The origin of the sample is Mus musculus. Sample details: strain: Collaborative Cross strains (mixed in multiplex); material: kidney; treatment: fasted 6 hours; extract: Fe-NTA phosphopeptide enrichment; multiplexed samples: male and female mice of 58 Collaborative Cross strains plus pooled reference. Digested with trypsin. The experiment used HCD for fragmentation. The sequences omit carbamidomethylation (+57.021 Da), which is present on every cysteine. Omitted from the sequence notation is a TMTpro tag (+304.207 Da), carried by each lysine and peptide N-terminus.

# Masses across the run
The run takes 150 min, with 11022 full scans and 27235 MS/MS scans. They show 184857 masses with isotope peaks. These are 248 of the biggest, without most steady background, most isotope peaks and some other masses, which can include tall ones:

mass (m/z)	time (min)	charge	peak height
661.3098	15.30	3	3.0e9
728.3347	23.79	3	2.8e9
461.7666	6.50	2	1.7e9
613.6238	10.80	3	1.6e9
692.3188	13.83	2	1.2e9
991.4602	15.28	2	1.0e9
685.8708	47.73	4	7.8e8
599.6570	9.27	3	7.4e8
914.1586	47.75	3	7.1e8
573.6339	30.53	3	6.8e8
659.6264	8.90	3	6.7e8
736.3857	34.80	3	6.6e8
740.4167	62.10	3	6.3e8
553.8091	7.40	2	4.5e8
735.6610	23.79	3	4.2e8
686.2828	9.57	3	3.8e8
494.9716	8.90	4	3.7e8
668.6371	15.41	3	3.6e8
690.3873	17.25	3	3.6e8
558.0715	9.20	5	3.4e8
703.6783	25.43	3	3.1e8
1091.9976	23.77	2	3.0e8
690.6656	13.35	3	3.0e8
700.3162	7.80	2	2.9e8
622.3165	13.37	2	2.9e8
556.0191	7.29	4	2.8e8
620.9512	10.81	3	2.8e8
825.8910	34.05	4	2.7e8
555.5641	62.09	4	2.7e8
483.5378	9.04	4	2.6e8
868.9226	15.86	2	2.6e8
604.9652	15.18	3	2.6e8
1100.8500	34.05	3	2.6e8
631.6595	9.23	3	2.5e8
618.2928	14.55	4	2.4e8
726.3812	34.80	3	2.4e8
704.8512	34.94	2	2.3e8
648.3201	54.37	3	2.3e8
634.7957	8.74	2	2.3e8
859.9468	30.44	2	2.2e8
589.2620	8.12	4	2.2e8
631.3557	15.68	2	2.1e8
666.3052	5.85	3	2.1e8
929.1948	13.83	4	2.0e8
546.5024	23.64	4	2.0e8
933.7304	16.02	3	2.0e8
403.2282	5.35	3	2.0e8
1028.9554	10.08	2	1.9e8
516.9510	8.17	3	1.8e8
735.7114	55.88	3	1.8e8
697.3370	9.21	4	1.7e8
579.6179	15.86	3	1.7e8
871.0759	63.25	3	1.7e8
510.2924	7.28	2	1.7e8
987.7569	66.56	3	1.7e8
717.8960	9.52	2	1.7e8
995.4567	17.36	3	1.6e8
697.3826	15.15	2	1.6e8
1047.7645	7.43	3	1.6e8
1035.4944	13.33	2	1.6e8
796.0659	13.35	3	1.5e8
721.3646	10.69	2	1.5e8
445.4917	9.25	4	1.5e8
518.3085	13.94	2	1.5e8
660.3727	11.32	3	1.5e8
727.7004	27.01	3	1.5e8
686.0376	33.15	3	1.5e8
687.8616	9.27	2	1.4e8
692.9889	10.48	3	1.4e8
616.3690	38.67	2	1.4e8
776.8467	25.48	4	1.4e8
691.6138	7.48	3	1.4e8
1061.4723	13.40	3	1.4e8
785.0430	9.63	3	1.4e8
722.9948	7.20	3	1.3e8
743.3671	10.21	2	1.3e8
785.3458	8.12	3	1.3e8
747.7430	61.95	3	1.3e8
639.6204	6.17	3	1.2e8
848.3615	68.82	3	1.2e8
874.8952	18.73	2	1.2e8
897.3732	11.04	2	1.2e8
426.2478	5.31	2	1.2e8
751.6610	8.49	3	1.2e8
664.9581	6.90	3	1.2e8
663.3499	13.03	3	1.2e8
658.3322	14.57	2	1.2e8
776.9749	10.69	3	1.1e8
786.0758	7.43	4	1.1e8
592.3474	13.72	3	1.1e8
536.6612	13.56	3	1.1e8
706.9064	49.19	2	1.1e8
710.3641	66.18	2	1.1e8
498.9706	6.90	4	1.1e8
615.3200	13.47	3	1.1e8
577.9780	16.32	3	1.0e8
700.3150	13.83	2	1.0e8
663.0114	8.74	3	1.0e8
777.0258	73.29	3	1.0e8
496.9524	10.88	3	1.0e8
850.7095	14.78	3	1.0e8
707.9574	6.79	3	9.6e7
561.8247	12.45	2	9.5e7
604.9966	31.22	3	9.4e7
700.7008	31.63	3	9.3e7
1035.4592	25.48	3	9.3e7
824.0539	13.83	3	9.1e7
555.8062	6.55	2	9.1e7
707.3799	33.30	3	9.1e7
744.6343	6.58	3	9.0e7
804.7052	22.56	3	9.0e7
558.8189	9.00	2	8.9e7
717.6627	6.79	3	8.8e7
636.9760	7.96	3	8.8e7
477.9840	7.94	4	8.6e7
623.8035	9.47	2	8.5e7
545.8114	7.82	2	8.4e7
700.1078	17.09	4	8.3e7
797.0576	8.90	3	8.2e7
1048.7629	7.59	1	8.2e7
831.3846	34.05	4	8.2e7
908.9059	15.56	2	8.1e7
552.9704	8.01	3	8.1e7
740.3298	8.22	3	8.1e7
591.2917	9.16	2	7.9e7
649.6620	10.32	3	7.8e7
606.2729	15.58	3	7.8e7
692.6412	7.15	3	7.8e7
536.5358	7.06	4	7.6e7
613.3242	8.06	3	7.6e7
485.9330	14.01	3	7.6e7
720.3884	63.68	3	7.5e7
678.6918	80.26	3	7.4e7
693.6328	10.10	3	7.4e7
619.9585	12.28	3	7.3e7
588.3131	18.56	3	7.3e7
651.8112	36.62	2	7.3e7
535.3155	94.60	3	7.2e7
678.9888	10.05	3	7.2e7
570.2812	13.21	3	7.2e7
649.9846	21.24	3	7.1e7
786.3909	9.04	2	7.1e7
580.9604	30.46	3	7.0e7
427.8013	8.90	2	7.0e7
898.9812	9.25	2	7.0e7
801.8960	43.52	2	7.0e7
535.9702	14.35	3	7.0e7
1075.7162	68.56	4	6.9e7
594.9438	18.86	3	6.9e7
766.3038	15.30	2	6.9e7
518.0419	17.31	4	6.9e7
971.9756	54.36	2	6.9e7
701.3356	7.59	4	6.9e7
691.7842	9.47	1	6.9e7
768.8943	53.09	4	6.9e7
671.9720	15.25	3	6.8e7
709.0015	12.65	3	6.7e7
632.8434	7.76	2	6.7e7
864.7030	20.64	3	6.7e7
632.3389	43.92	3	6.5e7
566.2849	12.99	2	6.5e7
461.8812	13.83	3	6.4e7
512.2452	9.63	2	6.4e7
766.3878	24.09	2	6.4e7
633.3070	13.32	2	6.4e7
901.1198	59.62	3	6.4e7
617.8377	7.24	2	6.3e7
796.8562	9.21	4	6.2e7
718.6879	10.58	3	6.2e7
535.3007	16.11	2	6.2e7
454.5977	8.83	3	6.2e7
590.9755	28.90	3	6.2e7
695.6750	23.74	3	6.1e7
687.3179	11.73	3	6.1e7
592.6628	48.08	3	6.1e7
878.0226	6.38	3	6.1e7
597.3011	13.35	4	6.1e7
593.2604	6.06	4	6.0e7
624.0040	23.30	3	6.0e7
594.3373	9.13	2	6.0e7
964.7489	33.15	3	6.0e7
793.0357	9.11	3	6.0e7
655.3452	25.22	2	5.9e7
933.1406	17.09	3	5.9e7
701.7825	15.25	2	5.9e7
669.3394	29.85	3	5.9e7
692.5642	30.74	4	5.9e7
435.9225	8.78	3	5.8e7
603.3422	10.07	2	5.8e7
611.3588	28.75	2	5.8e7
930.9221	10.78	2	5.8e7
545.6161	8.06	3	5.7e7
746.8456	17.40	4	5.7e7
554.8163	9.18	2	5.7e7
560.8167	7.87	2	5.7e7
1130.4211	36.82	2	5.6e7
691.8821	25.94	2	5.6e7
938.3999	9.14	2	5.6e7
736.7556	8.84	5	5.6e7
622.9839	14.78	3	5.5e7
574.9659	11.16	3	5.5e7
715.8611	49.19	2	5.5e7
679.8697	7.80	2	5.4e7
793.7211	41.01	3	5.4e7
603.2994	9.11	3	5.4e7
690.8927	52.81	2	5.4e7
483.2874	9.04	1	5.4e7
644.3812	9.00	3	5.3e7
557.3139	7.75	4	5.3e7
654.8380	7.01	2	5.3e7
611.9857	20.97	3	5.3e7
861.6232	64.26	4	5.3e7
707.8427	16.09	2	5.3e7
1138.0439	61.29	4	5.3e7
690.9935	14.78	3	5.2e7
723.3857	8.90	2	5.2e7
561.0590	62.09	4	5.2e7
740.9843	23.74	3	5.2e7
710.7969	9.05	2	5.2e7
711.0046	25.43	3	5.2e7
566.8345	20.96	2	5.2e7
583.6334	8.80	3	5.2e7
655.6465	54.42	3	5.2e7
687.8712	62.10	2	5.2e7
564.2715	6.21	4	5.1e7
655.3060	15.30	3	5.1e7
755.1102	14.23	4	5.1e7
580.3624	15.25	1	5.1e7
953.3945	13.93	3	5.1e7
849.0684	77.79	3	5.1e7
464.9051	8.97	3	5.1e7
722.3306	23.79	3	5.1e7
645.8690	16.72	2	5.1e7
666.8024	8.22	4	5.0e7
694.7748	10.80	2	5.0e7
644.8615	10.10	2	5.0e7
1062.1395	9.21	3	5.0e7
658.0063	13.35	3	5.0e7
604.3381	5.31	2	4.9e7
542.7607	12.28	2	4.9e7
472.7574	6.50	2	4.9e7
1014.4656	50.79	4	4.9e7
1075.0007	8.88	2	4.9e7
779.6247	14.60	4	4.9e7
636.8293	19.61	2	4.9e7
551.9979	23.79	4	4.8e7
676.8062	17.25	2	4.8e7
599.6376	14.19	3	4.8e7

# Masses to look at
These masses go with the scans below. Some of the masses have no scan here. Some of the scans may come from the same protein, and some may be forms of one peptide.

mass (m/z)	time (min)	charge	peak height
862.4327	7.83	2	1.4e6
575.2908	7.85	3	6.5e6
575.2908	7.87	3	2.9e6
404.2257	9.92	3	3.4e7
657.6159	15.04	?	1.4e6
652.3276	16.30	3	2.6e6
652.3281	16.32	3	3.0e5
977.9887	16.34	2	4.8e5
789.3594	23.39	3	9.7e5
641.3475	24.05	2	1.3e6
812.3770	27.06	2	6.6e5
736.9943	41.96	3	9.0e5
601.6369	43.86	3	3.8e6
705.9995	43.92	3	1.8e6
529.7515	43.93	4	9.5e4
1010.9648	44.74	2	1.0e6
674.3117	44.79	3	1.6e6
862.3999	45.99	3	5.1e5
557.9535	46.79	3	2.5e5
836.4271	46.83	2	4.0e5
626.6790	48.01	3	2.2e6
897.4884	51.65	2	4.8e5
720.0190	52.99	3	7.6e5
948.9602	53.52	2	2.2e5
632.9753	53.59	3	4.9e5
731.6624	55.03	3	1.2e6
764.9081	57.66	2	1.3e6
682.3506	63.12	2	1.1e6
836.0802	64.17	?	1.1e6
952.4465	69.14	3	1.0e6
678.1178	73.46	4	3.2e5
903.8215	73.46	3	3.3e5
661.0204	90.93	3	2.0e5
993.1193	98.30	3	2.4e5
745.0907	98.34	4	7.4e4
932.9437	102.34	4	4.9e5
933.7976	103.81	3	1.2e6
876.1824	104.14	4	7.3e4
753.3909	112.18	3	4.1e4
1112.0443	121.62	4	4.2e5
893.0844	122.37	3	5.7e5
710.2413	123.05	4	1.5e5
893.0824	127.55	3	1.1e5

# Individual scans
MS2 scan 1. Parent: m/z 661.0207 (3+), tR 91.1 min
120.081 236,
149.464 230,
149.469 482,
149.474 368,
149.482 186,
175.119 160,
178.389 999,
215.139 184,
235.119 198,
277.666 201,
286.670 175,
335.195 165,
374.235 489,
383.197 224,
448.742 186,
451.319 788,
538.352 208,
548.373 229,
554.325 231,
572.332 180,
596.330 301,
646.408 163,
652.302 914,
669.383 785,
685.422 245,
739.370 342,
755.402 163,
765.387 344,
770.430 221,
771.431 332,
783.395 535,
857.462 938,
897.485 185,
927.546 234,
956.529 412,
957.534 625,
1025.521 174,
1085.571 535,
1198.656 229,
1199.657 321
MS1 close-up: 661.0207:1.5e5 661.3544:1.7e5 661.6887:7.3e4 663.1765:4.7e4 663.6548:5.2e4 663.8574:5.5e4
Fragment annotation: 857.46 [y7]; 652.30 [b3-H2O]; 669.38 [y5]; 783.40 [b4]; 1085.57 [y9]; 956.53 [y8]; 765.39 [b4-H2O]; 1199.66 [y10 13C]; 685.42 [b4-H3PO4]; 120.08 [imm. F]; 927.55 [b6-H3PO4]; 554.33 [y4-H2O]; 1198.66 [y10]; 770.43 [y6]; 235.12 [internal PH]; 215.14 [internal TL]; 572.33 [y4]; 286.67 [y4++]; 1025.52 [b6]; 335.20 [y5++]; 755.40 [a4]; 175.12 [y1]
Top candidate: S[+79.9663]PTLLEVSTPHFLR, secure

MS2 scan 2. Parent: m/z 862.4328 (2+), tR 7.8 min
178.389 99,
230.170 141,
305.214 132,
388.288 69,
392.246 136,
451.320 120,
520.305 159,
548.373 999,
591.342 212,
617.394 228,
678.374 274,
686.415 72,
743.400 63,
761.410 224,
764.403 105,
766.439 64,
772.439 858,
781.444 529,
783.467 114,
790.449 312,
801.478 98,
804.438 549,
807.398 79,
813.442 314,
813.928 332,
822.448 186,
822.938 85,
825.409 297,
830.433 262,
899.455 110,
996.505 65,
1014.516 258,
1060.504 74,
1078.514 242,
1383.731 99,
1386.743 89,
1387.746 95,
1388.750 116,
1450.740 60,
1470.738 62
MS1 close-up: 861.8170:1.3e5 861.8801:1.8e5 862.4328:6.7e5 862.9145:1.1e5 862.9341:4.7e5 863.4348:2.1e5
Fragment annotation: 548.37 [y2]; 813.44 [parent-H3PO4++]; 825.41 [b6]; 678.37 [b5]; 830.43 [parent-CH4SO++]; 1078.51 [b9-H3PO4]; 617.39 [y3-H3PO4]; 761.41 [b6-CH4SO]; 591.34 [b4]; 520.31 [b3]; 392.25 [b1]; 305.21 [whole tag]; 451.32 [y1]; 899.46 [y5]; 801.48 [y5-H3PO4]; 807.40 [b6-H2O]
Top candidate: SGAASM[+15.9949]PSS[+79.9663]PK, probable

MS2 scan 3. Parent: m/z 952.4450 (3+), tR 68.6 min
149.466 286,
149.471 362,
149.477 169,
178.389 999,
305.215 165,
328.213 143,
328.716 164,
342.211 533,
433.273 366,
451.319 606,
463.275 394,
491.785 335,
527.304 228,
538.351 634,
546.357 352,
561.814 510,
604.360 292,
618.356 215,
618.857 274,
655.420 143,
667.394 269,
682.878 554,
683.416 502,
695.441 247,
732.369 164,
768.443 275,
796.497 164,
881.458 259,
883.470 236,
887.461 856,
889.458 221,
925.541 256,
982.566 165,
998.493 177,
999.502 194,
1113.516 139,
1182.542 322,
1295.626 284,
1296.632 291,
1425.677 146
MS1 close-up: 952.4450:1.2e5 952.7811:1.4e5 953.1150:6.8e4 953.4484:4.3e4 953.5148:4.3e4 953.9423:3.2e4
Fragment annotation: 538.35 [y2]; 451.32 [y1]; 682.88 [b10-H3PO4++]; 342.21 [b3++]; 561.81 [b8-H3PO4++]; 683.42 [b3]; 463.28 [b5++]; 433.27 [b1]; 546.36 [b2]; 491.79 [b6++]; 1182.54 [y8-H3PO4]; 1296.63 [y9-H3PO4 13C]; 1295.63 [y9-H3PO4]; 768.44 [y4]; 618.86 [b9-H3PO4++ 13C]; 667.39 [y3]; 925.54 [b5]; 883.47 [y5]; 527.30 [b7++]; 618.36 [b9-H3PO4++]; 999.50 [y6 13C]; 998.49 [y6]; 305.22 [whole tag]; 982.57 [b6]; 796.50 [b4]; 655.42 [a3]; 1113.52 [y7]
Top candidate: QLHIEGAS[+79.9663]LELS[+79.9663]DDDTESK, secure

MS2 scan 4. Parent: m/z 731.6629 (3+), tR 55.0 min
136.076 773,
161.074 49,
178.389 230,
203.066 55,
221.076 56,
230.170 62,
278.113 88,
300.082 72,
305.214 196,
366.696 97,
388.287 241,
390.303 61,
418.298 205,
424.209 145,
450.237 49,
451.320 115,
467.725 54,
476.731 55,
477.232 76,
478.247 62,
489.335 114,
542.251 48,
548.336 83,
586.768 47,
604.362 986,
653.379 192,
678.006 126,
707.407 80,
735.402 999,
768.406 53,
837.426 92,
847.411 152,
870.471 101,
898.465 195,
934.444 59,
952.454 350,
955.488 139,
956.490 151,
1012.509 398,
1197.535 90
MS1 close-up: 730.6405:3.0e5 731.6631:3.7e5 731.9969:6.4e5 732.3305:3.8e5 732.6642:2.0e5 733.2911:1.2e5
Fragment annotation: 735.40 [b4]; 604.36 [b3]; 136.08 [imm. Y]; 1012.51 [b7]; 952.45 [y6-H3PO4]; 418.30 [b1]; 305.21 [whole tag]; 898.47 [b5]; 653.38 [y3]; 956.49 [b6 13C]; 955.49 [b6]; 489.34 [b2]; 870.47 [a5]; 837.43 [y5-H3PO4]; 1197.54 [y9-H3PO4]; 278.11 [internal YGG]; 548.34 [internal DK]; 707.41 [a4]; 390.30 [a1]; 221.08 [y2]; 203.07 [y2-H2O]; 476.73 [y6-H3PO4++]; 768.41 [y4]; 542.25 [y7-H3PO4++]
Top candidate: LADMYGGMDS[+79.9663]DKDS, secure

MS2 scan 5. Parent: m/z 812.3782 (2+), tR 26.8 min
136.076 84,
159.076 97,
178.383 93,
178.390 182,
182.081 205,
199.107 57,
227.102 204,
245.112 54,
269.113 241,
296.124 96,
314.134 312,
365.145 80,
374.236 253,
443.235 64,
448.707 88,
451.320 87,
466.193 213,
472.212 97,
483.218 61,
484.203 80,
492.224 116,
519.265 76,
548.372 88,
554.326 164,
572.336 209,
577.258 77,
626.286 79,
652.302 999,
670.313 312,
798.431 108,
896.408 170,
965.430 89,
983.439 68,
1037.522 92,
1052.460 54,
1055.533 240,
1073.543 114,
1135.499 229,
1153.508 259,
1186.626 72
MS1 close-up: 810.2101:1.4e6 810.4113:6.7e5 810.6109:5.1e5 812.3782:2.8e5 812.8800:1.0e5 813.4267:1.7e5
Fragment annotation: 652.30 [b3-H2O]; 314.13 [internal PES]; 670.31 [b3]; 1153.51 [b8-H2O]; 269.11 [y2]; 572.34 [b3-H3PO4]; 182.08 [y1]; 227.10 [internal PE]; 896.41 [b5]; 1073.54 [b8-H3PO4]; 798.43 [b5-H3PO4]; 159.08 [internal AS]; 472.21 [b1]; 296.12 [internal PES-H2O]; 965.43 [b6-H2O]; 136.08 [imm. Y]; 1186.63 [b9-H3PO4]; 983.44 [b6]; 199.11 [internal PT]; 1052.46 [b7-H2O]
Top candidate: S[+79.9663]PTPESSTIASY, secure

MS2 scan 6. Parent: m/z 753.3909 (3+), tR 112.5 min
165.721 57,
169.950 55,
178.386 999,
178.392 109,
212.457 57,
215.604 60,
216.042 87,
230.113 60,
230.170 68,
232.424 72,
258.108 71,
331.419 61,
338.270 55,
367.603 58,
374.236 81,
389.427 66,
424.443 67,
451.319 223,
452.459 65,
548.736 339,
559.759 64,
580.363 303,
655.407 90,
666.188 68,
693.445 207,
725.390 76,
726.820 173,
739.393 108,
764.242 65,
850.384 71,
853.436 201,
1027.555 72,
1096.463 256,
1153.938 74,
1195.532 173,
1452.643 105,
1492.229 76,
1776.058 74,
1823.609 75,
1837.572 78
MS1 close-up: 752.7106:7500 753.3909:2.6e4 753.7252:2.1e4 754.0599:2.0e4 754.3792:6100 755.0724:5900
Fragment annotation: 580.36 [y2]; 1096.46 [b6]; 451.32 [y1]; 693.45 [y3]; 853.44 [b5]; 1195.53 [b7]; 739.39 [b4]; 1452.64 [b9]; 216.04 [imm. Y(ph)]
Top candidate: TFGENY[+79.9663]VQELLEK, secure

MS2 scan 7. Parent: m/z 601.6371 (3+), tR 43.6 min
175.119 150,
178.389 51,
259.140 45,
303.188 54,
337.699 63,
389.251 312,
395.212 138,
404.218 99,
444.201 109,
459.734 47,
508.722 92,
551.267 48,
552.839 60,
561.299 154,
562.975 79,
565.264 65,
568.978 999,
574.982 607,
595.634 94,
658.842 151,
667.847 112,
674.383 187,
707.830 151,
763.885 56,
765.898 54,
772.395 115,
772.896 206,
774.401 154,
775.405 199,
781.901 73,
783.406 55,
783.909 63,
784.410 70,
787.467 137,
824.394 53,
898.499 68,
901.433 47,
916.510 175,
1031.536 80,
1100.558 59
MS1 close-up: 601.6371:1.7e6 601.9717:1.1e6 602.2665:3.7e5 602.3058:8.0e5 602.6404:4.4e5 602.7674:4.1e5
Fragment annotation: 568.98 [parent-H3PO4+++]; 389.25 [y3]; 674.38 [y6]; 916.51 [y8]; 561.30 [y5]; 658.84 [b10-H3PO4++]; 707.83 [b10++]; 175.12 [y1]; 395.21 [b5-H3PO4++]; 787.47 [y7]; 444.20 [b5++]; 595.63 [parent-H2O+++]; 508.72 [b6++]; 1031.54 [y9]; 898.50 [y8-H2O]; 565.26 [b7++]; 337.70 [y6++]; 1100.56 [y10-H3PO4]; 303.19 [b3++]; 459.73 [b6-H3PO4++]; 259.14 [y2-NH3]
Top candidate: GSRS[+79.9663]DELLGDLTR, probable; alternatively GS[+79.9663]RSDELLGDLTR, outside chance
The site of the modification is ambiguous.

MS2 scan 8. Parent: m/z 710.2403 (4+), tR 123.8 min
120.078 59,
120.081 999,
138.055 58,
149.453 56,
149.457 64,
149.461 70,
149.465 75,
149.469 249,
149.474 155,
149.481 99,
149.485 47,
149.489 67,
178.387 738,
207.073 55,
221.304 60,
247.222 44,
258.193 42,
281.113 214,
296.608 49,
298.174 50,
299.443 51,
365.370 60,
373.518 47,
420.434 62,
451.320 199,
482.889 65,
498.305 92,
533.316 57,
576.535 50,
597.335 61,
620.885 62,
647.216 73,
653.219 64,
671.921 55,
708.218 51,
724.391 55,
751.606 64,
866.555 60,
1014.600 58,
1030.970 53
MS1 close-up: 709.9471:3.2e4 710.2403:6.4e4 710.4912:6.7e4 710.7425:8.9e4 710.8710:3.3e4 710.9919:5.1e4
Fragment annotation: no ion series assigned
Top candidate: unassigned

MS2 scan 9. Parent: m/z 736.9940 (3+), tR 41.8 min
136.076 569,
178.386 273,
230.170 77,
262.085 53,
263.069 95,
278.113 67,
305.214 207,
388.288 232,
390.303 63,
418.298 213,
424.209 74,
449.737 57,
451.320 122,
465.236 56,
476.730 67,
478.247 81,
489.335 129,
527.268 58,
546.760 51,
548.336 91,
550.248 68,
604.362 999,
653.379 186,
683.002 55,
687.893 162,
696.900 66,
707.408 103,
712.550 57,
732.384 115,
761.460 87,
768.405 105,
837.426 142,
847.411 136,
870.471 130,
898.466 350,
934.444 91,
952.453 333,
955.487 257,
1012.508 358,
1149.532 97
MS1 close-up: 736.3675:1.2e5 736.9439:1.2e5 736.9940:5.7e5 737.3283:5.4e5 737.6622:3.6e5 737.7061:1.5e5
Relative to scan 4, this peptide measures about 15.99 Da heavier. Recurring here: that scan's b1, b2, b3, b5, b6, b7, y3 and y4.
Fragment annotation: 604.36 [b3]; 136.08 [imm. Y]; 1012.51 [b7]; 898.47 [b5]; 952.45 [y6-H3PO4]; 955.49 [b6]; 418.30 [b1]; 305.21 [whole tag]; 653.38 [y3]; 837.43 [y5-H3PO4]; 870.47 [a5]; 489.34 [b2]; 768.41 [y4]; 263.07 [internal M[+15.9949]D]; 548.34 [internal DK]; 550.25 [y7-H3PO4++]; 476.73 [y6-H3PO4++]; 278.11 [internal YGG]; 390.30 [a1]; 262.09 [internal GGM[+15.9949]]
Top candidate: LADMYGGM[+15.9949]DS[+79.9663]DKDS, secure

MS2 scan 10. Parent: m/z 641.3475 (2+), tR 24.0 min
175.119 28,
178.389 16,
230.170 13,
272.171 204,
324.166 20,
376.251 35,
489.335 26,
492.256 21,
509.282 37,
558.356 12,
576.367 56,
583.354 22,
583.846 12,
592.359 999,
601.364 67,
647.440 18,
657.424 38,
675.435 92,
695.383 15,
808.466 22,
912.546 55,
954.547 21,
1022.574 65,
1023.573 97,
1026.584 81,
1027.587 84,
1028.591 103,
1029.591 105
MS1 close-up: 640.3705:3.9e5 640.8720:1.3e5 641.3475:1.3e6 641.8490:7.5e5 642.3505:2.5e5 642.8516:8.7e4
Fragment annotation: 592.36 [parent-H3PO4++]; 272.17 [y2]; 675.44 [b4]; 576.37 [b3]; 912.55 [b7-H3PO4]; 657.42 [b4-H2O]; 509.28 [y5-H3PO4]; 376.25 [b1]; 175.12 [y1]; 489.34 [b2]; 808.47 [y8-H3PO4]; 647.44 [a4]; 695.38 [y7-H3PO4]; 558.36 [b3-H2O]
Top candidate: ALSVPAS[+79.9663]PR, secure

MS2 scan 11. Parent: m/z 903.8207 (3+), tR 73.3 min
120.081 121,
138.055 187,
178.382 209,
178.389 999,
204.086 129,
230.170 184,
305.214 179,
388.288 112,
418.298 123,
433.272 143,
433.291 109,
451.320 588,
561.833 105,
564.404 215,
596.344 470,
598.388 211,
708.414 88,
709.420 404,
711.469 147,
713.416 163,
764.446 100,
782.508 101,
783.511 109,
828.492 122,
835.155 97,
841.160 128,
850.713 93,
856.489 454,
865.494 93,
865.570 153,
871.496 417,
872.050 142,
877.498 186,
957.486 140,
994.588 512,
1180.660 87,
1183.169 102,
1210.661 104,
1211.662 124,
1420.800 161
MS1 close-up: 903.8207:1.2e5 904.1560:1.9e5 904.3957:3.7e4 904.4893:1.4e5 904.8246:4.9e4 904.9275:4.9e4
Fragment annotation: 451.32 [y1]; 994.59 [y6]; 596.34 [b5-H3PO4++]; 564.40 [y2]; 305.21 [whole tag]; 1420.80 [y10]; 865.57 [b2]; 711.47 [y3]; 433.27 [b1]; 1211.66 [y8 13C]; 120.08 [imm. F]; 433.29 [b2++]; 561.83 [b4++]; 1210.66 [y8]; 782.51 [y4]
Top candidate: QKPCS[+79.9663]PLSEPDAFLK, secure

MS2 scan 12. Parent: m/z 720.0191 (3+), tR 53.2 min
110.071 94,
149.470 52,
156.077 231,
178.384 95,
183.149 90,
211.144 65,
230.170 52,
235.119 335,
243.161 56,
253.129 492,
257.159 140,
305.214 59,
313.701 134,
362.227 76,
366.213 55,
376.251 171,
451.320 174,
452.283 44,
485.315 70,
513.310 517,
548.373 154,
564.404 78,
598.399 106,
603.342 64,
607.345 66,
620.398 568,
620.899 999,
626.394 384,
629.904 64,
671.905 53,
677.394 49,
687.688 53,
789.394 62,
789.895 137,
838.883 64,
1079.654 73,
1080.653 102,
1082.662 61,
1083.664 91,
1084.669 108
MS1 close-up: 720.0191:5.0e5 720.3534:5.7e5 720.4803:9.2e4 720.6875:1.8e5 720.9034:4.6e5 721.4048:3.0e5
Fragment annotation: 513.31 [b2]; 253.13 [y2]; 626.39 [b3]; 235.12 [y2-H2O]; 156.08 [y1]; 376.25 [b1]; 257.16 [b2++]; 313.70 [b3++]; 598.40 [a3]; 110.07 [imm. H]; 183.15 [internal LP-CO]; 362.23 [b4++]; 485.32 [a2]; 211.14 [internal LP]; 305.21 [whole tag]; 366.21 [y3]
Top candidate: AHLPLGQSNS[+79.9663]CGSVLPH, outside chance; alternatively AHLPLGQSNSCGS[+79.9663]VLPH, outside chance; alternatively AHLPLGQS[+79.9663]NSCGSVLPH, outside chance
The site of the modification is ambiguous.

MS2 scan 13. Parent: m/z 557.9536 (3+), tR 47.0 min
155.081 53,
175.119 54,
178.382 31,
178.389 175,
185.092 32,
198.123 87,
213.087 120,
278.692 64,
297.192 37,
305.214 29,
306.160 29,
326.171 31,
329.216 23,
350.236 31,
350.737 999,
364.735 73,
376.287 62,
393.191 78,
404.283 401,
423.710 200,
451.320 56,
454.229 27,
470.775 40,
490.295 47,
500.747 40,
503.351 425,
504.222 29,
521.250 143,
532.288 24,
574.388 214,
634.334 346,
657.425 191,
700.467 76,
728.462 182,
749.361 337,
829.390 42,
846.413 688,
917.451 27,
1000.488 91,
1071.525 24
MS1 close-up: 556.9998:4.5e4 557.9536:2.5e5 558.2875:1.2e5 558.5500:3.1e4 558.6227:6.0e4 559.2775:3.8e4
Fragment annotation: 846.41 [y7]; 503.35 [b2]; 404.28 [b1]; 634.33 [y5]; 749.36 [y6]; 574.39 [b3]; 423.71 [y7++]; 657.43 [b4-H3PO4]; 728.46 [b5-H3PO4]; 521.25 [y4]; 213.09 [internal PD]; 1000.49 [y9-H3PO4]; 393.19 [y3]; 376.29 [a1]; 175.12 [y1]; 829.39 [y7-NH3]; 500.75 [y9-H3PO4++]; 185.09 [internal PD-CO]; 326.17 [internal PDL]; 305.21 [whole tag]; 306.16 [y2]; 504.22 [y4-NH3]; 917.45 [y8]; 454.23 [internal PDLQ]; 1071.53 [y10-H3PO4]
Top candidate: VVAT[+79.9663]APDLQSMR, secure

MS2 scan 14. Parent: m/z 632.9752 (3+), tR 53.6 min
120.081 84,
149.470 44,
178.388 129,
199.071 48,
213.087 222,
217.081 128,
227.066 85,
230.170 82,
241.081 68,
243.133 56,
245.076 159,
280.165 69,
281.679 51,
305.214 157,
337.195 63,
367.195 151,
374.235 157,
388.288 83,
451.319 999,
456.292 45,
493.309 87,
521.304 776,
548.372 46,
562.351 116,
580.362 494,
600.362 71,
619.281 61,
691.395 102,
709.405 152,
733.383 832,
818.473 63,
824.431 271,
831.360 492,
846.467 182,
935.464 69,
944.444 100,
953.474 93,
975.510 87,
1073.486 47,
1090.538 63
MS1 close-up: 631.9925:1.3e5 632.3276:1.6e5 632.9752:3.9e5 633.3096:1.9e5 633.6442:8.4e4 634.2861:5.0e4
Fragment annotation: 451.32 [y1]; 733.38 [b4-H3PO4]; 521.30 [b2-H3PO4]; 580.36 [y2]; 831.36 [b4]; 824.43 [y4]; 213.09 [internal PD]; 846.47 [b5-H3PO4]; 245.08 [internal ED]; 305.21 [whole tag]; 709.41 [y3]; 217.08 [internal ED-CO]; 562.35 [y2-H2O]; 691.40 [y3-H2O]; 944.44 [b5]; 953.47 [y5]; 975.51 [b6-H3PO4]; 227.07 [internal ED-H2O]; 120.08 [imm. F]; 935.46 [y5-H2O]; 1090.54 [b7-H3PO4]; 619.28 [b2]; 243.13 [internal IE]; 281.68 [y2-H2O++]; 1073.49 [b6]
Top candidate: S[+79.9663]FPDIEDEEK, secure

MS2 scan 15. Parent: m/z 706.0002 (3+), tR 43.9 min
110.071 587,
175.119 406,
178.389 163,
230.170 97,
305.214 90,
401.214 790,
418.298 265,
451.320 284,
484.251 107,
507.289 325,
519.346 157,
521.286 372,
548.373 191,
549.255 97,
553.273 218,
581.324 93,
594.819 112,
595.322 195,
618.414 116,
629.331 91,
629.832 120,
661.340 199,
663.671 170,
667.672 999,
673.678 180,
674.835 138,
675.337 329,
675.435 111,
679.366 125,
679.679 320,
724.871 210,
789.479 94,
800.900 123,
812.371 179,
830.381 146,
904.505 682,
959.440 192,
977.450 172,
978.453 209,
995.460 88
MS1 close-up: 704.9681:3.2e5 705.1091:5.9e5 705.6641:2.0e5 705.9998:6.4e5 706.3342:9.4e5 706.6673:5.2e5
Fragment annotation: 401.21 [y3]; 904.51 [b6]; 110.07 [imm. H]; 175.12 [y1]; 521.29 [b7++]; 418.30 [b1]; 978.45 [y8-H3PO4 13C]; 977.45 [y8-H3PO4]; 519.35 [b2]; 830.38 [y7-H3PO4]; 674.84 [b9++]; 618.41 [b3]; 594.82 [b8++]; 675.44 [b4]; 484.25 [y4-H3PO4]; 789.48 [b5]; 305.21 [whole tag]
Top candidate: ITVGNDHFCVST[+79.9663]PER, probable; alternatively ITVGNDHFCVS[+79.9663]TPER, outside chance
The site of the modification is ambiguous.

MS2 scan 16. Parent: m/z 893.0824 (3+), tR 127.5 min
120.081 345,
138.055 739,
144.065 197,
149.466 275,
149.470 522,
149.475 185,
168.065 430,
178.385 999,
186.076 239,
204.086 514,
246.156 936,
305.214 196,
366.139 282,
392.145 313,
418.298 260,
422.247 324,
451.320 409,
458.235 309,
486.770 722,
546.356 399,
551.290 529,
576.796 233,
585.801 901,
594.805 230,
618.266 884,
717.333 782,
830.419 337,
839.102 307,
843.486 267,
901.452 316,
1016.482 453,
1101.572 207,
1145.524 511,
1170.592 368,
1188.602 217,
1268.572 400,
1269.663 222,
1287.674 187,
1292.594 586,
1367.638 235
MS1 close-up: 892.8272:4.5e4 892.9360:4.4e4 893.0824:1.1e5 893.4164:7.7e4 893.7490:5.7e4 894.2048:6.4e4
Fragment annotation: 246.16 [y2]; 618.27 [y5]; 717.33 [y6]; 1292.59 [y11]; 1145.52 [y10]; 1016.48 [y9]; 1268.57 [b8-H2O]; 546.36 [b2]; 120.08 [imm. F]; 830.42 [y7]; 901.45 [y8]; 392.15 [internal FED]; 458.24 [y4]; 843.49 [b5-H3PO4]; 418.30 [b1]; 1367.64 [b9-H2O]; 1188.60 [b8-H3PO4]; 1101.57 [b7-H3PO4]; 305.21 [whole tag]; 1287.67 [b9-H3PO4]
Top candidate: LQLS[+79.9663]DEESVFEDALVCPDAR, secure

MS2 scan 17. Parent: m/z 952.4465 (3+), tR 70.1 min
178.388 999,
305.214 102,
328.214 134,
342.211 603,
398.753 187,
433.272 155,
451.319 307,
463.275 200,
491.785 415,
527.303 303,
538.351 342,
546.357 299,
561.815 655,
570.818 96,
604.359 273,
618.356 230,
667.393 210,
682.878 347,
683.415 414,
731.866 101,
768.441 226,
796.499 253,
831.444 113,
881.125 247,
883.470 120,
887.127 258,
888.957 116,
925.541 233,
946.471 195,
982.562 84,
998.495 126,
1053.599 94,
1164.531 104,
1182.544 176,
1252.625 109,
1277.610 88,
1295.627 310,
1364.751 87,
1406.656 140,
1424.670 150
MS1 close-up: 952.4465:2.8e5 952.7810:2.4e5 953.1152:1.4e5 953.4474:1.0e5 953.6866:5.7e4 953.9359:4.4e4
The same precursor as scan 3, but 2 min later. The peaks in common include that scan's b6++, b7++, y1, y2, y3, y4, y5 and y6.
Fragment annotation: 561.82 [b8-H3PO4++]; 342.21 [b3++]; 491.79 [b6++]; 683.42 [b3]; 682.88 [b10-H3PO4++]; 538.35 [y2]; 1295.63 [y9-H3PO4]; 451.32 [y1]; 527.30 [b7++]; 546.36 [b2]; 796.50 [b4]; 925.54 [b5]; 618.36 [b9-H3PO4++]; 768.44 [y4]; 667.39 [y3]; 463.28 [b5++]; 398.75 [b4++]; 1182.54 [y8-H3PO4]; 433.27 [b1]; 1424.67 [y10-H3PO4]; 998.50 [y6]; 883.47 [y5]; 305.21 [whole tag]; 731.87 [b10++]; 1053.60 [b7]; 1364.75 [b10-H3PO4]; 982.56 [b6]
Top candidate: QLHIEGAS[+79.9663]LELS[+79.9663]DDDTESK, secure

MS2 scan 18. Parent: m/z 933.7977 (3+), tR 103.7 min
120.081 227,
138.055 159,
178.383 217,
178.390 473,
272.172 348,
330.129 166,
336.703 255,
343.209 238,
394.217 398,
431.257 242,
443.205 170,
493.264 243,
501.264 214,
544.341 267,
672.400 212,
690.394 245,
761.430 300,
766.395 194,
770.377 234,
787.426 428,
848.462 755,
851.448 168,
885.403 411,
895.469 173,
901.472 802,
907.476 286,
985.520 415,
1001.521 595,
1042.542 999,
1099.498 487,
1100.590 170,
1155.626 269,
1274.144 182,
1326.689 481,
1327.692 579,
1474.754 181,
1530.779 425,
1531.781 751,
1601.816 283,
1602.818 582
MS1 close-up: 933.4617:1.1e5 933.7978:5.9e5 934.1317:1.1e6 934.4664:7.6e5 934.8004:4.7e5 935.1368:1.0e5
Fragment annotation: 1042.54 [y10]; 848.46 [y8]; 1531.78 [y15 13C]; 1001.52 [b7-H3PO4]; 1327.69 [y13 13C]; 1099.50 [b7]; 1326.69 [y13]; 787.43 [b5-H3PO4]; 1530.78 [y15]; 985.52 [y9]; 885.40 [b5]; 272.17 [y2]; 761.43 [y7]; 1601.82 [y16]; 1155.63 [y11]; 544.34 [b3-H3PO4]; 690.39 [y6]; 493.26 [y9++]; 431.26 [b2-H3PO4]; 343.21 [y3]; 770.38 [b4]; 120.08 [imm. F]; 672.40 [b4-H3PO4]; 1100.59 [b8-H3PO4]; 330.13 [internal DVD]
Top candidate: GS[+79.9663]LQDVDVAGFGNLGHSASFLAPR, secure

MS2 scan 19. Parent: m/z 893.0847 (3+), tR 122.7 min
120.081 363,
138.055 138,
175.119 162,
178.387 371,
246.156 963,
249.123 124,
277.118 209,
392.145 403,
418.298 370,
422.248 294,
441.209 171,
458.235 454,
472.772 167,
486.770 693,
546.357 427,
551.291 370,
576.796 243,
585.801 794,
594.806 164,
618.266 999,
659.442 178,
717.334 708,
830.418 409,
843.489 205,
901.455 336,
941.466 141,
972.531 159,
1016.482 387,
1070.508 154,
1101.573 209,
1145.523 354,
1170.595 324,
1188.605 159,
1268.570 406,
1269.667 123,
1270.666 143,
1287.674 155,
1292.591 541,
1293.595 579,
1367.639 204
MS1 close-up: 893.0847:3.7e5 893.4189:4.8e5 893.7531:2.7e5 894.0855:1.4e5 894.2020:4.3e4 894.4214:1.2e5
The same precursor as scan 16, but 5 min earlier. Recurring here: that scan's y4, y5, y6, y7, y8, y9, y10 and y11.
Fragment annotation: 618.27 [y5]; 246.16 [y2]; 717.33 [y6]; 1293.60 [y11 13C]; 1292.59 [y11]; 458.24 [y4]; 546.36 [b2]; 830.42 [y7]; 1268.57 [b8-H2O]; 392.15 [internal FED]; 1016.48 [y9]; 418.30 [b1]; 120.08 [imm. F]; 1145.52 [y10]; 901.46 [y8]; 277.12 [internal FE]; 1101.57 [b7-H3PO4]; 843.49 [b5-H3PO4]; 1367.64 [b9-H2O]; 659.44 [b3]; 441.21 [y4-NH3]; 175.12 [y1]; 972.53 [b6-H3PO4]; 1188.61 [b8-H3PO4]; 1287.67 [b9-H3PO4]; 1070.51 [b6]; 941.47 [b5]; 249.12 [internal FE-CO]
Top candidate: LQLS[+79.9663]DEESVFEDALVCPDAR, secure

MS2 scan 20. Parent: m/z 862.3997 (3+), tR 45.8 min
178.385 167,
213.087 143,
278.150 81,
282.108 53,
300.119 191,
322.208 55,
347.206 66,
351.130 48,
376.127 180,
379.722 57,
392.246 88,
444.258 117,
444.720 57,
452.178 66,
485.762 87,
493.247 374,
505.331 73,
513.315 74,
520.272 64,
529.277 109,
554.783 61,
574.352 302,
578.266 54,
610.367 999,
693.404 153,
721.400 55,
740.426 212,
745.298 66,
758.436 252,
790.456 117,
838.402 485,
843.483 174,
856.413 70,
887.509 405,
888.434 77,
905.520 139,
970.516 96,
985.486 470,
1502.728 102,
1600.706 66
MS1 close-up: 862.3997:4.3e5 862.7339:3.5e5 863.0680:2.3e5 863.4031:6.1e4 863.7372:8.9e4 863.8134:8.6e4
Fragment annotation: 610.37 [y5]; 838.40 [b5-H2O]; 985.49 [y8]; 887.51 [y8-H3PO4]; 493.25 [y8++]; 574.35 [b3-H3PO4]; 758.44 [b5-H3PO4]; 300.12 [internal SPD]; 376.13 [internal PPT[+79.9663]]; 693.40 [y6-H3PO4]; 213.09 [internal PD]; 444.26 [y8-H3PO4++]; 790.46 [y7-H3PO4]; 1502.73 [b13-H3PO4]; 970.52 [b7-H3PO4]; 392.25 [b1]; 888.43 [y7]; 513.32 [y4]; 505.33 [b2]; 856.41 [b5]; 347.21 [y6-H3PO4++]; 1600.71 [b13]; 444.72 [y7++]; 282.11 [internal SPD-H2O]
Top candidate: SLS[+79.9663]PSPDSSTAADPPT[+79.9663]PPQLR, secure

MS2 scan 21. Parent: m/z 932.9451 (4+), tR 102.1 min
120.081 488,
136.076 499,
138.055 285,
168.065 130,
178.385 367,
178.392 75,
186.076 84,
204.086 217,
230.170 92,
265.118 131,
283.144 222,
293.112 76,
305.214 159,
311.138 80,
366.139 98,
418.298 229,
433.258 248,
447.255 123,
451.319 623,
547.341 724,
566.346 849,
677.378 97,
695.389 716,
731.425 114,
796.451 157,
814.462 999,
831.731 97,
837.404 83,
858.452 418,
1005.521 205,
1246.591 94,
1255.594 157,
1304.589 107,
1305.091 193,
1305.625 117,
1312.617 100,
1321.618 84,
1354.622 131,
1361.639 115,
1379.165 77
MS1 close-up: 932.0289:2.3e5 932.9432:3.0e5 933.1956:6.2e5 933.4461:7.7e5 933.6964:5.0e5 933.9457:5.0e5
Fragment annotation: 814.46 [b5-H3PO4]; 566.35 [y2]; 547.34 [b2]; 695.39 [y3]; 451.32 [y1]; 136.08 [imm. Y]; 120.08 [imm. F]; 858.45 [y4]; 418.30 [b1]; 283.14 [internal FY-CO]; 1005.52 [y5]; 305.21 [whole tag]; 265.12 [internal YE-CO]; 731.43 [b4]; 677.38 [y3-H2O]; 311.14 [internal FY]; 293.11 [internal YE]
Top candidate: LEPST[+79.9663]PPPAYEISFAHADDDSVFYEDK, favoured

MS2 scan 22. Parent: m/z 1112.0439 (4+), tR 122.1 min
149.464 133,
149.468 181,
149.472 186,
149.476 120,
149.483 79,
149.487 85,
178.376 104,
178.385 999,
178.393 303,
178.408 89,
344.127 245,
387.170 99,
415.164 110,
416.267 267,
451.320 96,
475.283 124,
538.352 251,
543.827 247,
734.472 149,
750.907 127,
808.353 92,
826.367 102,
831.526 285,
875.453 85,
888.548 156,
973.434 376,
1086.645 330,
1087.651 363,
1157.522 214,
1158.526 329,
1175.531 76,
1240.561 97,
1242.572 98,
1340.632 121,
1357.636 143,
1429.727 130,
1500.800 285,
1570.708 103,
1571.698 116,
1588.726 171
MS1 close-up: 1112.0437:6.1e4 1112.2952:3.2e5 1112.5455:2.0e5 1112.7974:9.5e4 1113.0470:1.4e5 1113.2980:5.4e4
Fragment annotation: 973.43 [b6-H2O]; 1087.65 [y8 13C]; 1086.65 [y8]; 1500.80 [y12]; 831.53 [y5]; 416.27 [y5++]; 538.35 [y2]; 543.83 [y8++]; 344.13 [internal PMD]; 1157.52 [b8-H2O]; 1588.73 [b12]; 888.55 [y6]; 734.47 [y4]; 750.91 [y12++]; 475.28 [b2-H3PO4]; 1571.70 [b12-NH3]; 415.16 [internal PMDA]; 1570.71 [b12-H2O]; 826.37 [b5-H2O]; 451.32 [y1]; 1175.53 [b8]
Top candidate: TS[+79.9663]PSSFPSPSTQPPGPSWTATFDTVPMDAPTGPPVSK, favoured; alternatively T[+79.9663]SPSSFPSPSTQPPGPSWTATFDTVPMDAPTGPPVSK, outside chance; alternatively TSPS[+79.9663]SFPSPSTQPPGPSWTATFDTVPMDAPTGPPVSK, outside chance
The site of the modification is ambiguous.

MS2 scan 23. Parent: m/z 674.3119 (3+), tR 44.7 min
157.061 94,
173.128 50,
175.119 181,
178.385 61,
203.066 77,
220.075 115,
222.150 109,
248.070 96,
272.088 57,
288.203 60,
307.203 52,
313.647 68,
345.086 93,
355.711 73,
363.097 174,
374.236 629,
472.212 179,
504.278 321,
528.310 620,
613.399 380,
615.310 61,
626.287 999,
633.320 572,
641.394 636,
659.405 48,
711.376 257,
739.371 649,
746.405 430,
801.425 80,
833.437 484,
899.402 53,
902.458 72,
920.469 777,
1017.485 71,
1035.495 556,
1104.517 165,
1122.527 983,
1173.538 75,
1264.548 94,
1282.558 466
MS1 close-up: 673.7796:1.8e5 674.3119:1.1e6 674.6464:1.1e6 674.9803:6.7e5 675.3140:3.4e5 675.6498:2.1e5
Fragment annotation: 626.29 [b3]; 1122.53 [y10]; 920.47 [y8]; 739.37 [b4]; 641.39 [b4-H3PO4]; 528.31 [b3-H3PO4]; 633.32 [y5]; 1035.50 [y9]; 833.44 [y7]; 1282.56 [y11]; 746.41 [y6]; 504.28 [y4]; 711.38 [a4]; 175.12 [y1]; 472.21 [b1]; 363.10 [internal CSD]; 1104.52 [y10-H2O]; 220.08 [internal CS-CO]; 248.07 [internal CS]; 1264.55 [y11-H2O]; 345.09 [internal CSD-H2O]; 801.43 [b5-H3PO4]; 203.07 [internal SD]; 902.46 [y8-H2O]; 1017.49 [y9-H2O]; 615.31 [y5-H2O]; 288.20 [y2]; 899.40 [b5]
Top candidate: S[+79.9663]PGLCSDSSLEESLR, secure

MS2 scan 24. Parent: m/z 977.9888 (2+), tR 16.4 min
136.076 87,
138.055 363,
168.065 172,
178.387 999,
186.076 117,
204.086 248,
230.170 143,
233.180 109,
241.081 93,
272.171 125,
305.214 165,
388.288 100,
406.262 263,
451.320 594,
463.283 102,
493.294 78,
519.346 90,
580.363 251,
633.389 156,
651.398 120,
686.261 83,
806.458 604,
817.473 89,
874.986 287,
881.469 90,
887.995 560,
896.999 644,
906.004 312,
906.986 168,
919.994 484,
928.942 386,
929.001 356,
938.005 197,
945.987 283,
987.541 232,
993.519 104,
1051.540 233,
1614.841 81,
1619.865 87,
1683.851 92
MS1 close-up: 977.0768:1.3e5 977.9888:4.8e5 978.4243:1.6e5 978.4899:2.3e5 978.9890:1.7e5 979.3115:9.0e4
Fragment annotation: 806.46 [y4]; 451.32 [y1]; 929.00 [parent-H3PO4++]; 945.99 [parent-CH4SO++]; 406.26 [b1]; 580.36 [y2]; 1051.54 [b7-H3PO4]; 305.21 [whole tag]; 633.39 [b3]; 881.47 [b5]; 519.35 [b2]; 817.47 [b5-CH4SO]
Top candidate: TLNM[+15.9949]TTS[+79.9663]PEEK, probable; alternatively TLNM[+15.9949]TT[+79.9663]SPEEK, outside chance
The site of the modification is ambiguous.

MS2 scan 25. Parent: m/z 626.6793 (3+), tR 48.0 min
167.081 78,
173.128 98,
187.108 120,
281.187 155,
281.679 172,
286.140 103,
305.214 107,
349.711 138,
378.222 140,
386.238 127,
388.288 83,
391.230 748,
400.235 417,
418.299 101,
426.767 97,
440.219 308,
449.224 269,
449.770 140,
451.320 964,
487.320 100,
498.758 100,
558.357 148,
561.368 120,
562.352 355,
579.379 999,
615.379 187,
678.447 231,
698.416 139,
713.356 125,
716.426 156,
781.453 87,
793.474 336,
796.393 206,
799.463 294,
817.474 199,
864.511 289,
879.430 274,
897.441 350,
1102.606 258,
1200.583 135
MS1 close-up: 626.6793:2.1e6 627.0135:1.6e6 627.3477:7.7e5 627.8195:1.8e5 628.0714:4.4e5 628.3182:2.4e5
Fragment annotation: 579.38 [y2]; 451.32 [y1]; 562.35 [y2-NH3]; 897.44 [b6-H2O]; 793.47 [y4]; 864.51 [y5]; 1102.61 [b9-H3PO4]; 678.45 [y3]; 796.39 [b5-H2O]; 817.47 [b6-H3PO4]; 615.38 [b4-H3PO4]; 281.68 [y2-NH3++]; 716.43 [b5-H3PO4]; 558.36 [b3-H3PO4]; 1200.58 [b9]; 713.36 [b4]; 561.37 [y2-H2O]; 305.21 [whole tag]; 286.14 [internal VAD]; 418.30 [b1]; 487.32 [b2-H3PO4]
Top candidate: LS[+79.9663]AGTTVADVQK, secure

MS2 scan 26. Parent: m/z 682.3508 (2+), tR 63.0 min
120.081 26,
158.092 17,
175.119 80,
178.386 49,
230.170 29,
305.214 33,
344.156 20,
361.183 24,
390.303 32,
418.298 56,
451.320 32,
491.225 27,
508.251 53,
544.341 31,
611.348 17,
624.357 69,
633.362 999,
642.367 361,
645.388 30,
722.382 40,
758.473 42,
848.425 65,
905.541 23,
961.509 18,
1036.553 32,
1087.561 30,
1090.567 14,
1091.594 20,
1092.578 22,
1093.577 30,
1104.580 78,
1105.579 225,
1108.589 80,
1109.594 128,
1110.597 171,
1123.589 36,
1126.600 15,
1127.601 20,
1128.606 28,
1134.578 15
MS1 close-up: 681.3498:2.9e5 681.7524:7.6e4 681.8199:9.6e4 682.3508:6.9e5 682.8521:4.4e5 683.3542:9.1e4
Fragment annotation: 633.36 [parent-H3PO4++]; 175.12 [y1]; 848.43 [y8-H3PO4]; 418.30 [b1]; 508.25 [y4]; 758.47 [b5-H3PO4]; 722.38 [y6]; 305.21 [whole tag]; 390.30 [a1]; 544.34 [b3-H3PO4]; 645.39 [b4-H3PO4]; 491.23 [y4-NH3]; 120.08 [imm. F]; 361.18 [y3]; 905.54 [b6-H3PO4]; 344.16 [y3-NH3]; 1091.59 [b8-H3PO4]; 158.09 [y1-NH3]
Top candidate: IGS[+79.9663]TIFGER, secure

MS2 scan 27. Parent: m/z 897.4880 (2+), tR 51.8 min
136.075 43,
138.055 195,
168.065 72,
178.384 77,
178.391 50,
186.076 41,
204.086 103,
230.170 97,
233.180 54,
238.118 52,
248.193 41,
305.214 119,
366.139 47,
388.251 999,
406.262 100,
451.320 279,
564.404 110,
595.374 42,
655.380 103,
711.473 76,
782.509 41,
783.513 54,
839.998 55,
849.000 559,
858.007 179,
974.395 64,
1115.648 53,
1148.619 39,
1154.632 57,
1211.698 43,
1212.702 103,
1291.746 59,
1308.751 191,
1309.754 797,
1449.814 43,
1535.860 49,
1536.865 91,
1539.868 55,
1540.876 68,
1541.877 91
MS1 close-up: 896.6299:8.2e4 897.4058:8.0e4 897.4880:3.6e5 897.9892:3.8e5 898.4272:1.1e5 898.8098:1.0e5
Fragment annotation: 451.32 [y1]; 1308.75 [y10]; 305.21 [whole tag]; 564.40 [y2]; 711.47 [y3]; 1211.70 [y9]; 782.51 [y4]
Top candidate: T[+79.9663]PPSSSAAFLK, probable

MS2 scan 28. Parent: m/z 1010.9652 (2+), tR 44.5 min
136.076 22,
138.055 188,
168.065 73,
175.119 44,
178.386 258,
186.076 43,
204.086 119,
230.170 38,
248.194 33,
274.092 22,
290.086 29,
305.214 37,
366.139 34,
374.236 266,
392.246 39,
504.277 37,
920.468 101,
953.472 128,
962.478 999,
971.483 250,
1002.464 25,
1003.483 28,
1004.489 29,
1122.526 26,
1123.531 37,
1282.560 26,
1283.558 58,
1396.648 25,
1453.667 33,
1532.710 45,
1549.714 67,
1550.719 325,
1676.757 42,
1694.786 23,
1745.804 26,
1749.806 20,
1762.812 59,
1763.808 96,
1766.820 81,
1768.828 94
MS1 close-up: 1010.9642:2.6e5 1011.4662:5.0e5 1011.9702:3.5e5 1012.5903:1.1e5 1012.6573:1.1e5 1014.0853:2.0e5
Same neutral mass as scan 23, at another charge and at about the same time. The peaks in common include scan 23's y1, y4, y8, y10 and y11.
Fragment annotation: 920.47 [y8]; 1549.71 [y14]; 175.12 [y1]; 305.21 [whole tag]; 504.28 [y4]; 1004.49 [b7-H3PO4 13C]; 1003.48 [b7-H3PO4]; 1122.53 [y10]; 1282.56 [y11]
Top candidate: S[+79.9663]PGLCSDSSLEESLR, probable

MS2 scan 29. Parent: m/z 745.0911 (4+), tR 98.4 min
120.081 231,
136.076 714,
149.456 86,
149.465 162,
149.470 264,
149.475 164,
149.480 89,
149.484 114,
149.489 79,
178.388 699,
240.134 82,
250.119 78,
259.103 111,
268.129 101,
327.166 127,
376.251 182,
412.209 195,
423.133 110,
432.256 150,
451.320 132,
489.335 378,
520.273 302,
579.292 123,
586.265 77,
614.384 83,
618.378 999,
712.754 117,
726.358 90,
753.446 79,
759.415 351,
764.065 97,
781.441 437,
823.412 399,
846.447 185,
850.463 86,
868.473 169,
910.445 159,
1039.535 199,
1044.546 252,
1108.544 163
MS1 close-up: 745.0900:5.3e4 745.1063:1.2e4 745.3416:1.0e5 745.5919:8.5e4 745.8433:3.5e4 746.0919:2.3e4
Fragment annotation: 618.38 [b3]; 136.08 [imm. Y]; 781.44 [b4]; 823.41 [y7]; 489.34 [b2]; 759.42 [y7-CH4SO]; 1044.55 [y10-CH4SO]; 120.08 [imm. F]; 1039.54 [b7]; 412.21 [y7++]; 846.45 [y8-CH4SO]; 376.25 [b1]; 868.47 [b5]; 1108.54 [y10]; 910.45 [y8]; 432.26 [y4]; 579.29 [y5]; 259.10 [internal SNG]; 423.13 [internal FDC]; 726.36 [y6]; 850.46 [b5-H2O]; 753.45 [a4]
Top candidate: ALEYSNGIFDCQS[+79.9663]PTSPFM[+15.9949]GSLR, secure

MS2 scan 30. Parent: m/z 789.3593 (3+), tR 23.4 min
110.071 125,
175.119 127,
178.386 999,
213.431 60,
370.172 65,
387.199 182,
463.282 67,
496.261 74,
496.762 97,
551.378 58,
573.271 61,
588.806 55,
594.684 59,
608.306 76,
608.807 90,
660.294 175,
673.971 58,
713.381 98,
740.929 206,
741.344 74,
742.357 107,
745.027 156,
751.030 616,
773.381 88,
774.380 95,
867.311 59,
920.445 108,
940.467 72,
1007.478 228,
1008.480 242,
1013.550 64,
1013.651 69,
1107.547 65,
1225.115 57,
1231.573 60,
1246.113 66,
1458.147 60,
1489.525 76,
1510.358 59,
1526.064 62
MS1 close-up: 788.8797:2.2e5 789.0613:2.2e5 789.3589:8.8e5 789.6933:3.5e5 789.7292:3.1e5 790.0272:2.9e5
Fragment annotation: 1008.48 [y9 13C]; 1007.48 [y9]; 387.20 [y3]; 660.29 [y6]; 175.12 [y1]; 110.07 [imm. H]; 920.45 [y8]; 713.38 [b4]; 773.38 [y7]; 940.47 [b7-H3PO4]; 463.28 [b2]; 370.17 [y3-NH3]; 1231.57 [y11]
Top candidate: ASYSGTS[+79.9663]PSHSFISGEPDR, favoured; alternatively ASYSGT[+79.9663]SPSHSFISGEPDR, outside chance
The site of the modification is ambiguous.

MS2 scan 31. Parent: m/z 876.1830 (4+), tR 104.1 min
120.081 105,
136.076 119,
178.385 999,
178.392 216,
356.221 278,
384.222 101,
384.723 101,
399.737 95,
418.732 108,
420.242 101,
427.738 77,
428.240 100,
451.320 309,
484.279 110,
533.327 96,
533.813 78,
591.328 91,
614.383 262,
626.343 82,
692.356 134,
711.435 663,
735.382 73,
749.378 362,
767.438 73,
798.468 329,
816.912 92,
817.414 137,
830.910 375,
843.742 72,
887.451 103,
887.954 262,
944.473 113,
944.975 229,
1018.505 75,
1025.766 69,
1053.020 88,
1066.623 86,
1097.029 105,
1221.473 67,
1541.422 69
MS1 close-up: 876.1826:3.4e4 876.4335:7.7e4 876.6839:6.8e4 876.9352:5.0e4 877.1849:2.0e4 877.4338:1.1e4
Fragment annotation: 711.44 [y3]; 830.91 [b12++]; 749.38 [b11++]; 798.47 [y4]; 451.32 [y1]; 356.22 [y3++]; 614.38 [y2]; 944.98 [b14++ 13C]; 692.36 [b10++]; 136.08 [imm. Y]; 944.47 [b14++]; 484.28 [b6++]; 418.73 [b5-H2O++]; 120.08 [imm. F]; 887.45 [b13++]; 384.72 [b4++ 13C]; 420.24 [b1]; 384.22 [b4++]; 533.33 [b2]; 399.74 [y4++]; 591.33 [b8++]; 1053.02 [b16-NH3++]; 1066.62 [b7]; 533.81 [b7++]; 427.74 [b5++]; 767.44 [b4]
Top candidate: DLPHSLVDSDNYLNFSSLSS[+79.9663]GASPYK, outside chance; alternatively DLPHSLVDSDNYLNFSSLS[+79.9663]SGASPYK, outside chance; alternatively DLPHSLVDSDNYLNFSS[+79.9663]LSSGASPYK, outside chance; alternatively DLPHSLVDSDNYLNFS[+79.9663]SLSSGASPYK, outside chance
The site of the modification is ambiguous.

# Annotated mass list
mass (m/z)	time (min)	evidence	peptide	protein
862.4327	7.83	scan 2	SGAASM[+15.9949]PSS[+79.9663]PK	Phldb2
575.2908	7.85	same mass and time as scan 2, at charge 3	SGAASM[+15.9949]PSS[+79.9663]PK	Phldb2
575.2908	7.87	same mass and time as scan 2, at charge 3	SGAASM[+15.9949]PSS[+79.9663]PK	Phldb2
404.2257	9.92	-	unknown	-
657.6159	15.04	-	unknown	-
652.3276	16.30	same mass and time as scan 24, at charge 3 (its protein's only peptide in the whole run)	TLNM[+15.9949]TTS[+79.9663]PEEK (site uncertain)	Gmps (rests on one peptide)
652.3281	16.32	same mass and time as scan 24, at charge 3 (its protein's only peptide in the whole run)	TLNM[+15.9949]TTS[+79.9663]PEEK (site uncertain)	Gmps (rests on one peptide)
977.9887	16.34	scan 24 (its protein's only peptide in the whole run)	TLNM[+15.9949]TTS[+79.9663]PEEK (site uncertain)	Gmps (rests on one peptide)
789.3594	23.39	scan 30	ASYSGTS[+79.9663]PSHSFISGEPDR (site uncertain)	Phldb2
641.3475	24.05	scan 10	ALSVPAS[+79.9663]PR	Phldb2
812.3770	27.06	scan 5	S[+79.9663]PTPESSTIASY	Plekha5
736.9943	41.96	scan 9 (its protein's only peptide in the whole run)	LADMYGGM[+15.9949]DS[+79.9663]DKDS	Cdh6 (rests on one peptide)
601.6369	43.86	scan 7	GSRS[+79.9663]DELLGDLTR (site uncertain)	Phldb2
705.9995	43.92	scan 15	ITVGNDHFCVST[+79.9663]PER (site uncertain)	Znf318
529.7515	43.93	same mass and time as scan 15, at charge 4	ITVGNDHFCVST[+79.9663]PER (site uncertain)	Znf318
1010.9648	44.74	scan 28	S[+79.9663]PGLCSDSSLEESLR	Znf318
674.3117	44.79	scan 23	S[+79.9663]PGLCSDSSLEESLR	Znf318
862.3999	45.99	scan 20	SLS[+79.9663]PSPDSSTAADPPT[+79.9663]PPQLR	Plekha5
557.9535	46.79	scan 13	VVAT[+79.9663]APDLQSMR	Tmem139
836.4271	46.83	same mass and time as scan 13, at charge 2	VVAT[+79.9663]APDLQSMR	Tmem139
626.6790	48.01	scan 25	LS[+79.9663]AGTTVADVQK	Phldb2
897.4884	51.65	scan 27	T[+79.9663]PPSSSAAFLK	Phldb2
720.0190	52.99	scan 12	AHLPLGQSNS[+79.9663]CGSVLPH (site uncertain)	Phldb2
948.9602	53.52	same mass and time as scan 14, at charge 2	S[+79.9663]FPDIEDEEK	Znf318
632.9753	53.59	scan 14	S[+79.9663]FPDIEDEEK	Znf318
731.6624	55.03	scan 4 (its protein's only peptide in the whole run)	LADMYGGMDS[+79.9663]DKDS	Cdh6 (rests on one peptide)
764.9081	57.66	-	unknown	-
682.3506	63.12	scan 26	IGS[+79.9663]TIFGER	Plpbp
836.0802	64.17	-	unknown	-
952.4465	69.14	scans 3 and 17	QLHIEGAS[+79.9663]LELS[+79.9663]DDDTESK	Myh10
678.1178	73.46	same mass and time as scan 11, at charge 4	QKPCS[+79.9663]PLSEPDAFLK	Znf318
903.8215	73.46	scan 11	QKPCS[+79.9663]PLSEPDAFLK	Znf318
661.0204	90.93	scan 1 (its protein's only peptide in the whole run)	S[+79.9663]PTLLEVSTPHFLR	Kcnq1 (rests on one peptide)
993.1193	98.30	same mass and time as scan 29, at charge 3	ALEYSNGIFDCQS[+79.9663]PTSPFM[+15.9949]GSLR	Ppfibp1
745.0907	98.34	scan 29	ALEYSNGIFDCQS[+79.9663]PTSPFM[+15.9949]GSLR	Ppfibp1
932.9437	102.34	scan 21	LEPST[+79.9663]PPPAYEISFAHADDDSVFYEDK (uncertain)	Tmem139, if the peptide is right
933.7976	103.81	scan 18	GS[+79.9663]LQDVDVAGFGNLGHSASFLAPR	Phldb2
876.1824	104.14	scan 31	DLPHSLVDSDNYLNFSSLSS[+79.9663]GASPYK (site uncertain)	Phldb2
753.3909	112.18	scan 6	TFGENY[+79.9663]VQELLEK	Plpbp
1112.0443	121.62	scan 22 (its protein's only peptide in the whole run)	TS[+79.9663]PSSFPSPSTQPPGPSWTATFDTVPMDAPTGPPVSK (site uncertain)	Ppp6r1 (rests on one peptide)
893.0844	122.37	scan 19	LQLS[+79.9663]DEESVFEDALVCPDAR	Phldb2
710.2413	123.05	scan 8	unknown	-
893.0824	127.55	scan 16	LQLS[+79.9663]DEESVFEDALVCPDAR	Phldb2

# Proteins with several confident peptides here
- Scans 2, 7, 10, 12, 16, 18, 19, 25, 27, 30 and 31: 10 peptides of Pleckstrin homology-like domain family B member 2 (Phldb2, Q8K1N2). These scans cover residues 195-205, 289-314, 327-335, 353-371, 464-475, 483-502, 509-556 and 921-937 of its 1249 residues.
- Scans 5 and 20: 2 peptides of Pleckstrin homology domain containing, family A member 5 (Plekha5, E9Q6H8). These scans cover residues 1020-1031 and 1241-1261 of its 1269 residues.
- Scans 6 and 26: 2 peptides of Pyridoxal phosphate homeostasis protein (Plpbp, Q9Z2Y8). These scans cover residues 64-76 and 242-250 of its 274 residues.
- Scans 11, 14, 15, 23 and 28: 4 peptides of Zinc finger protein 318 (Znf318, Q99PP2). These scans cover residues 167-196, 557-566 and 2136-2150 of its 2237 residues.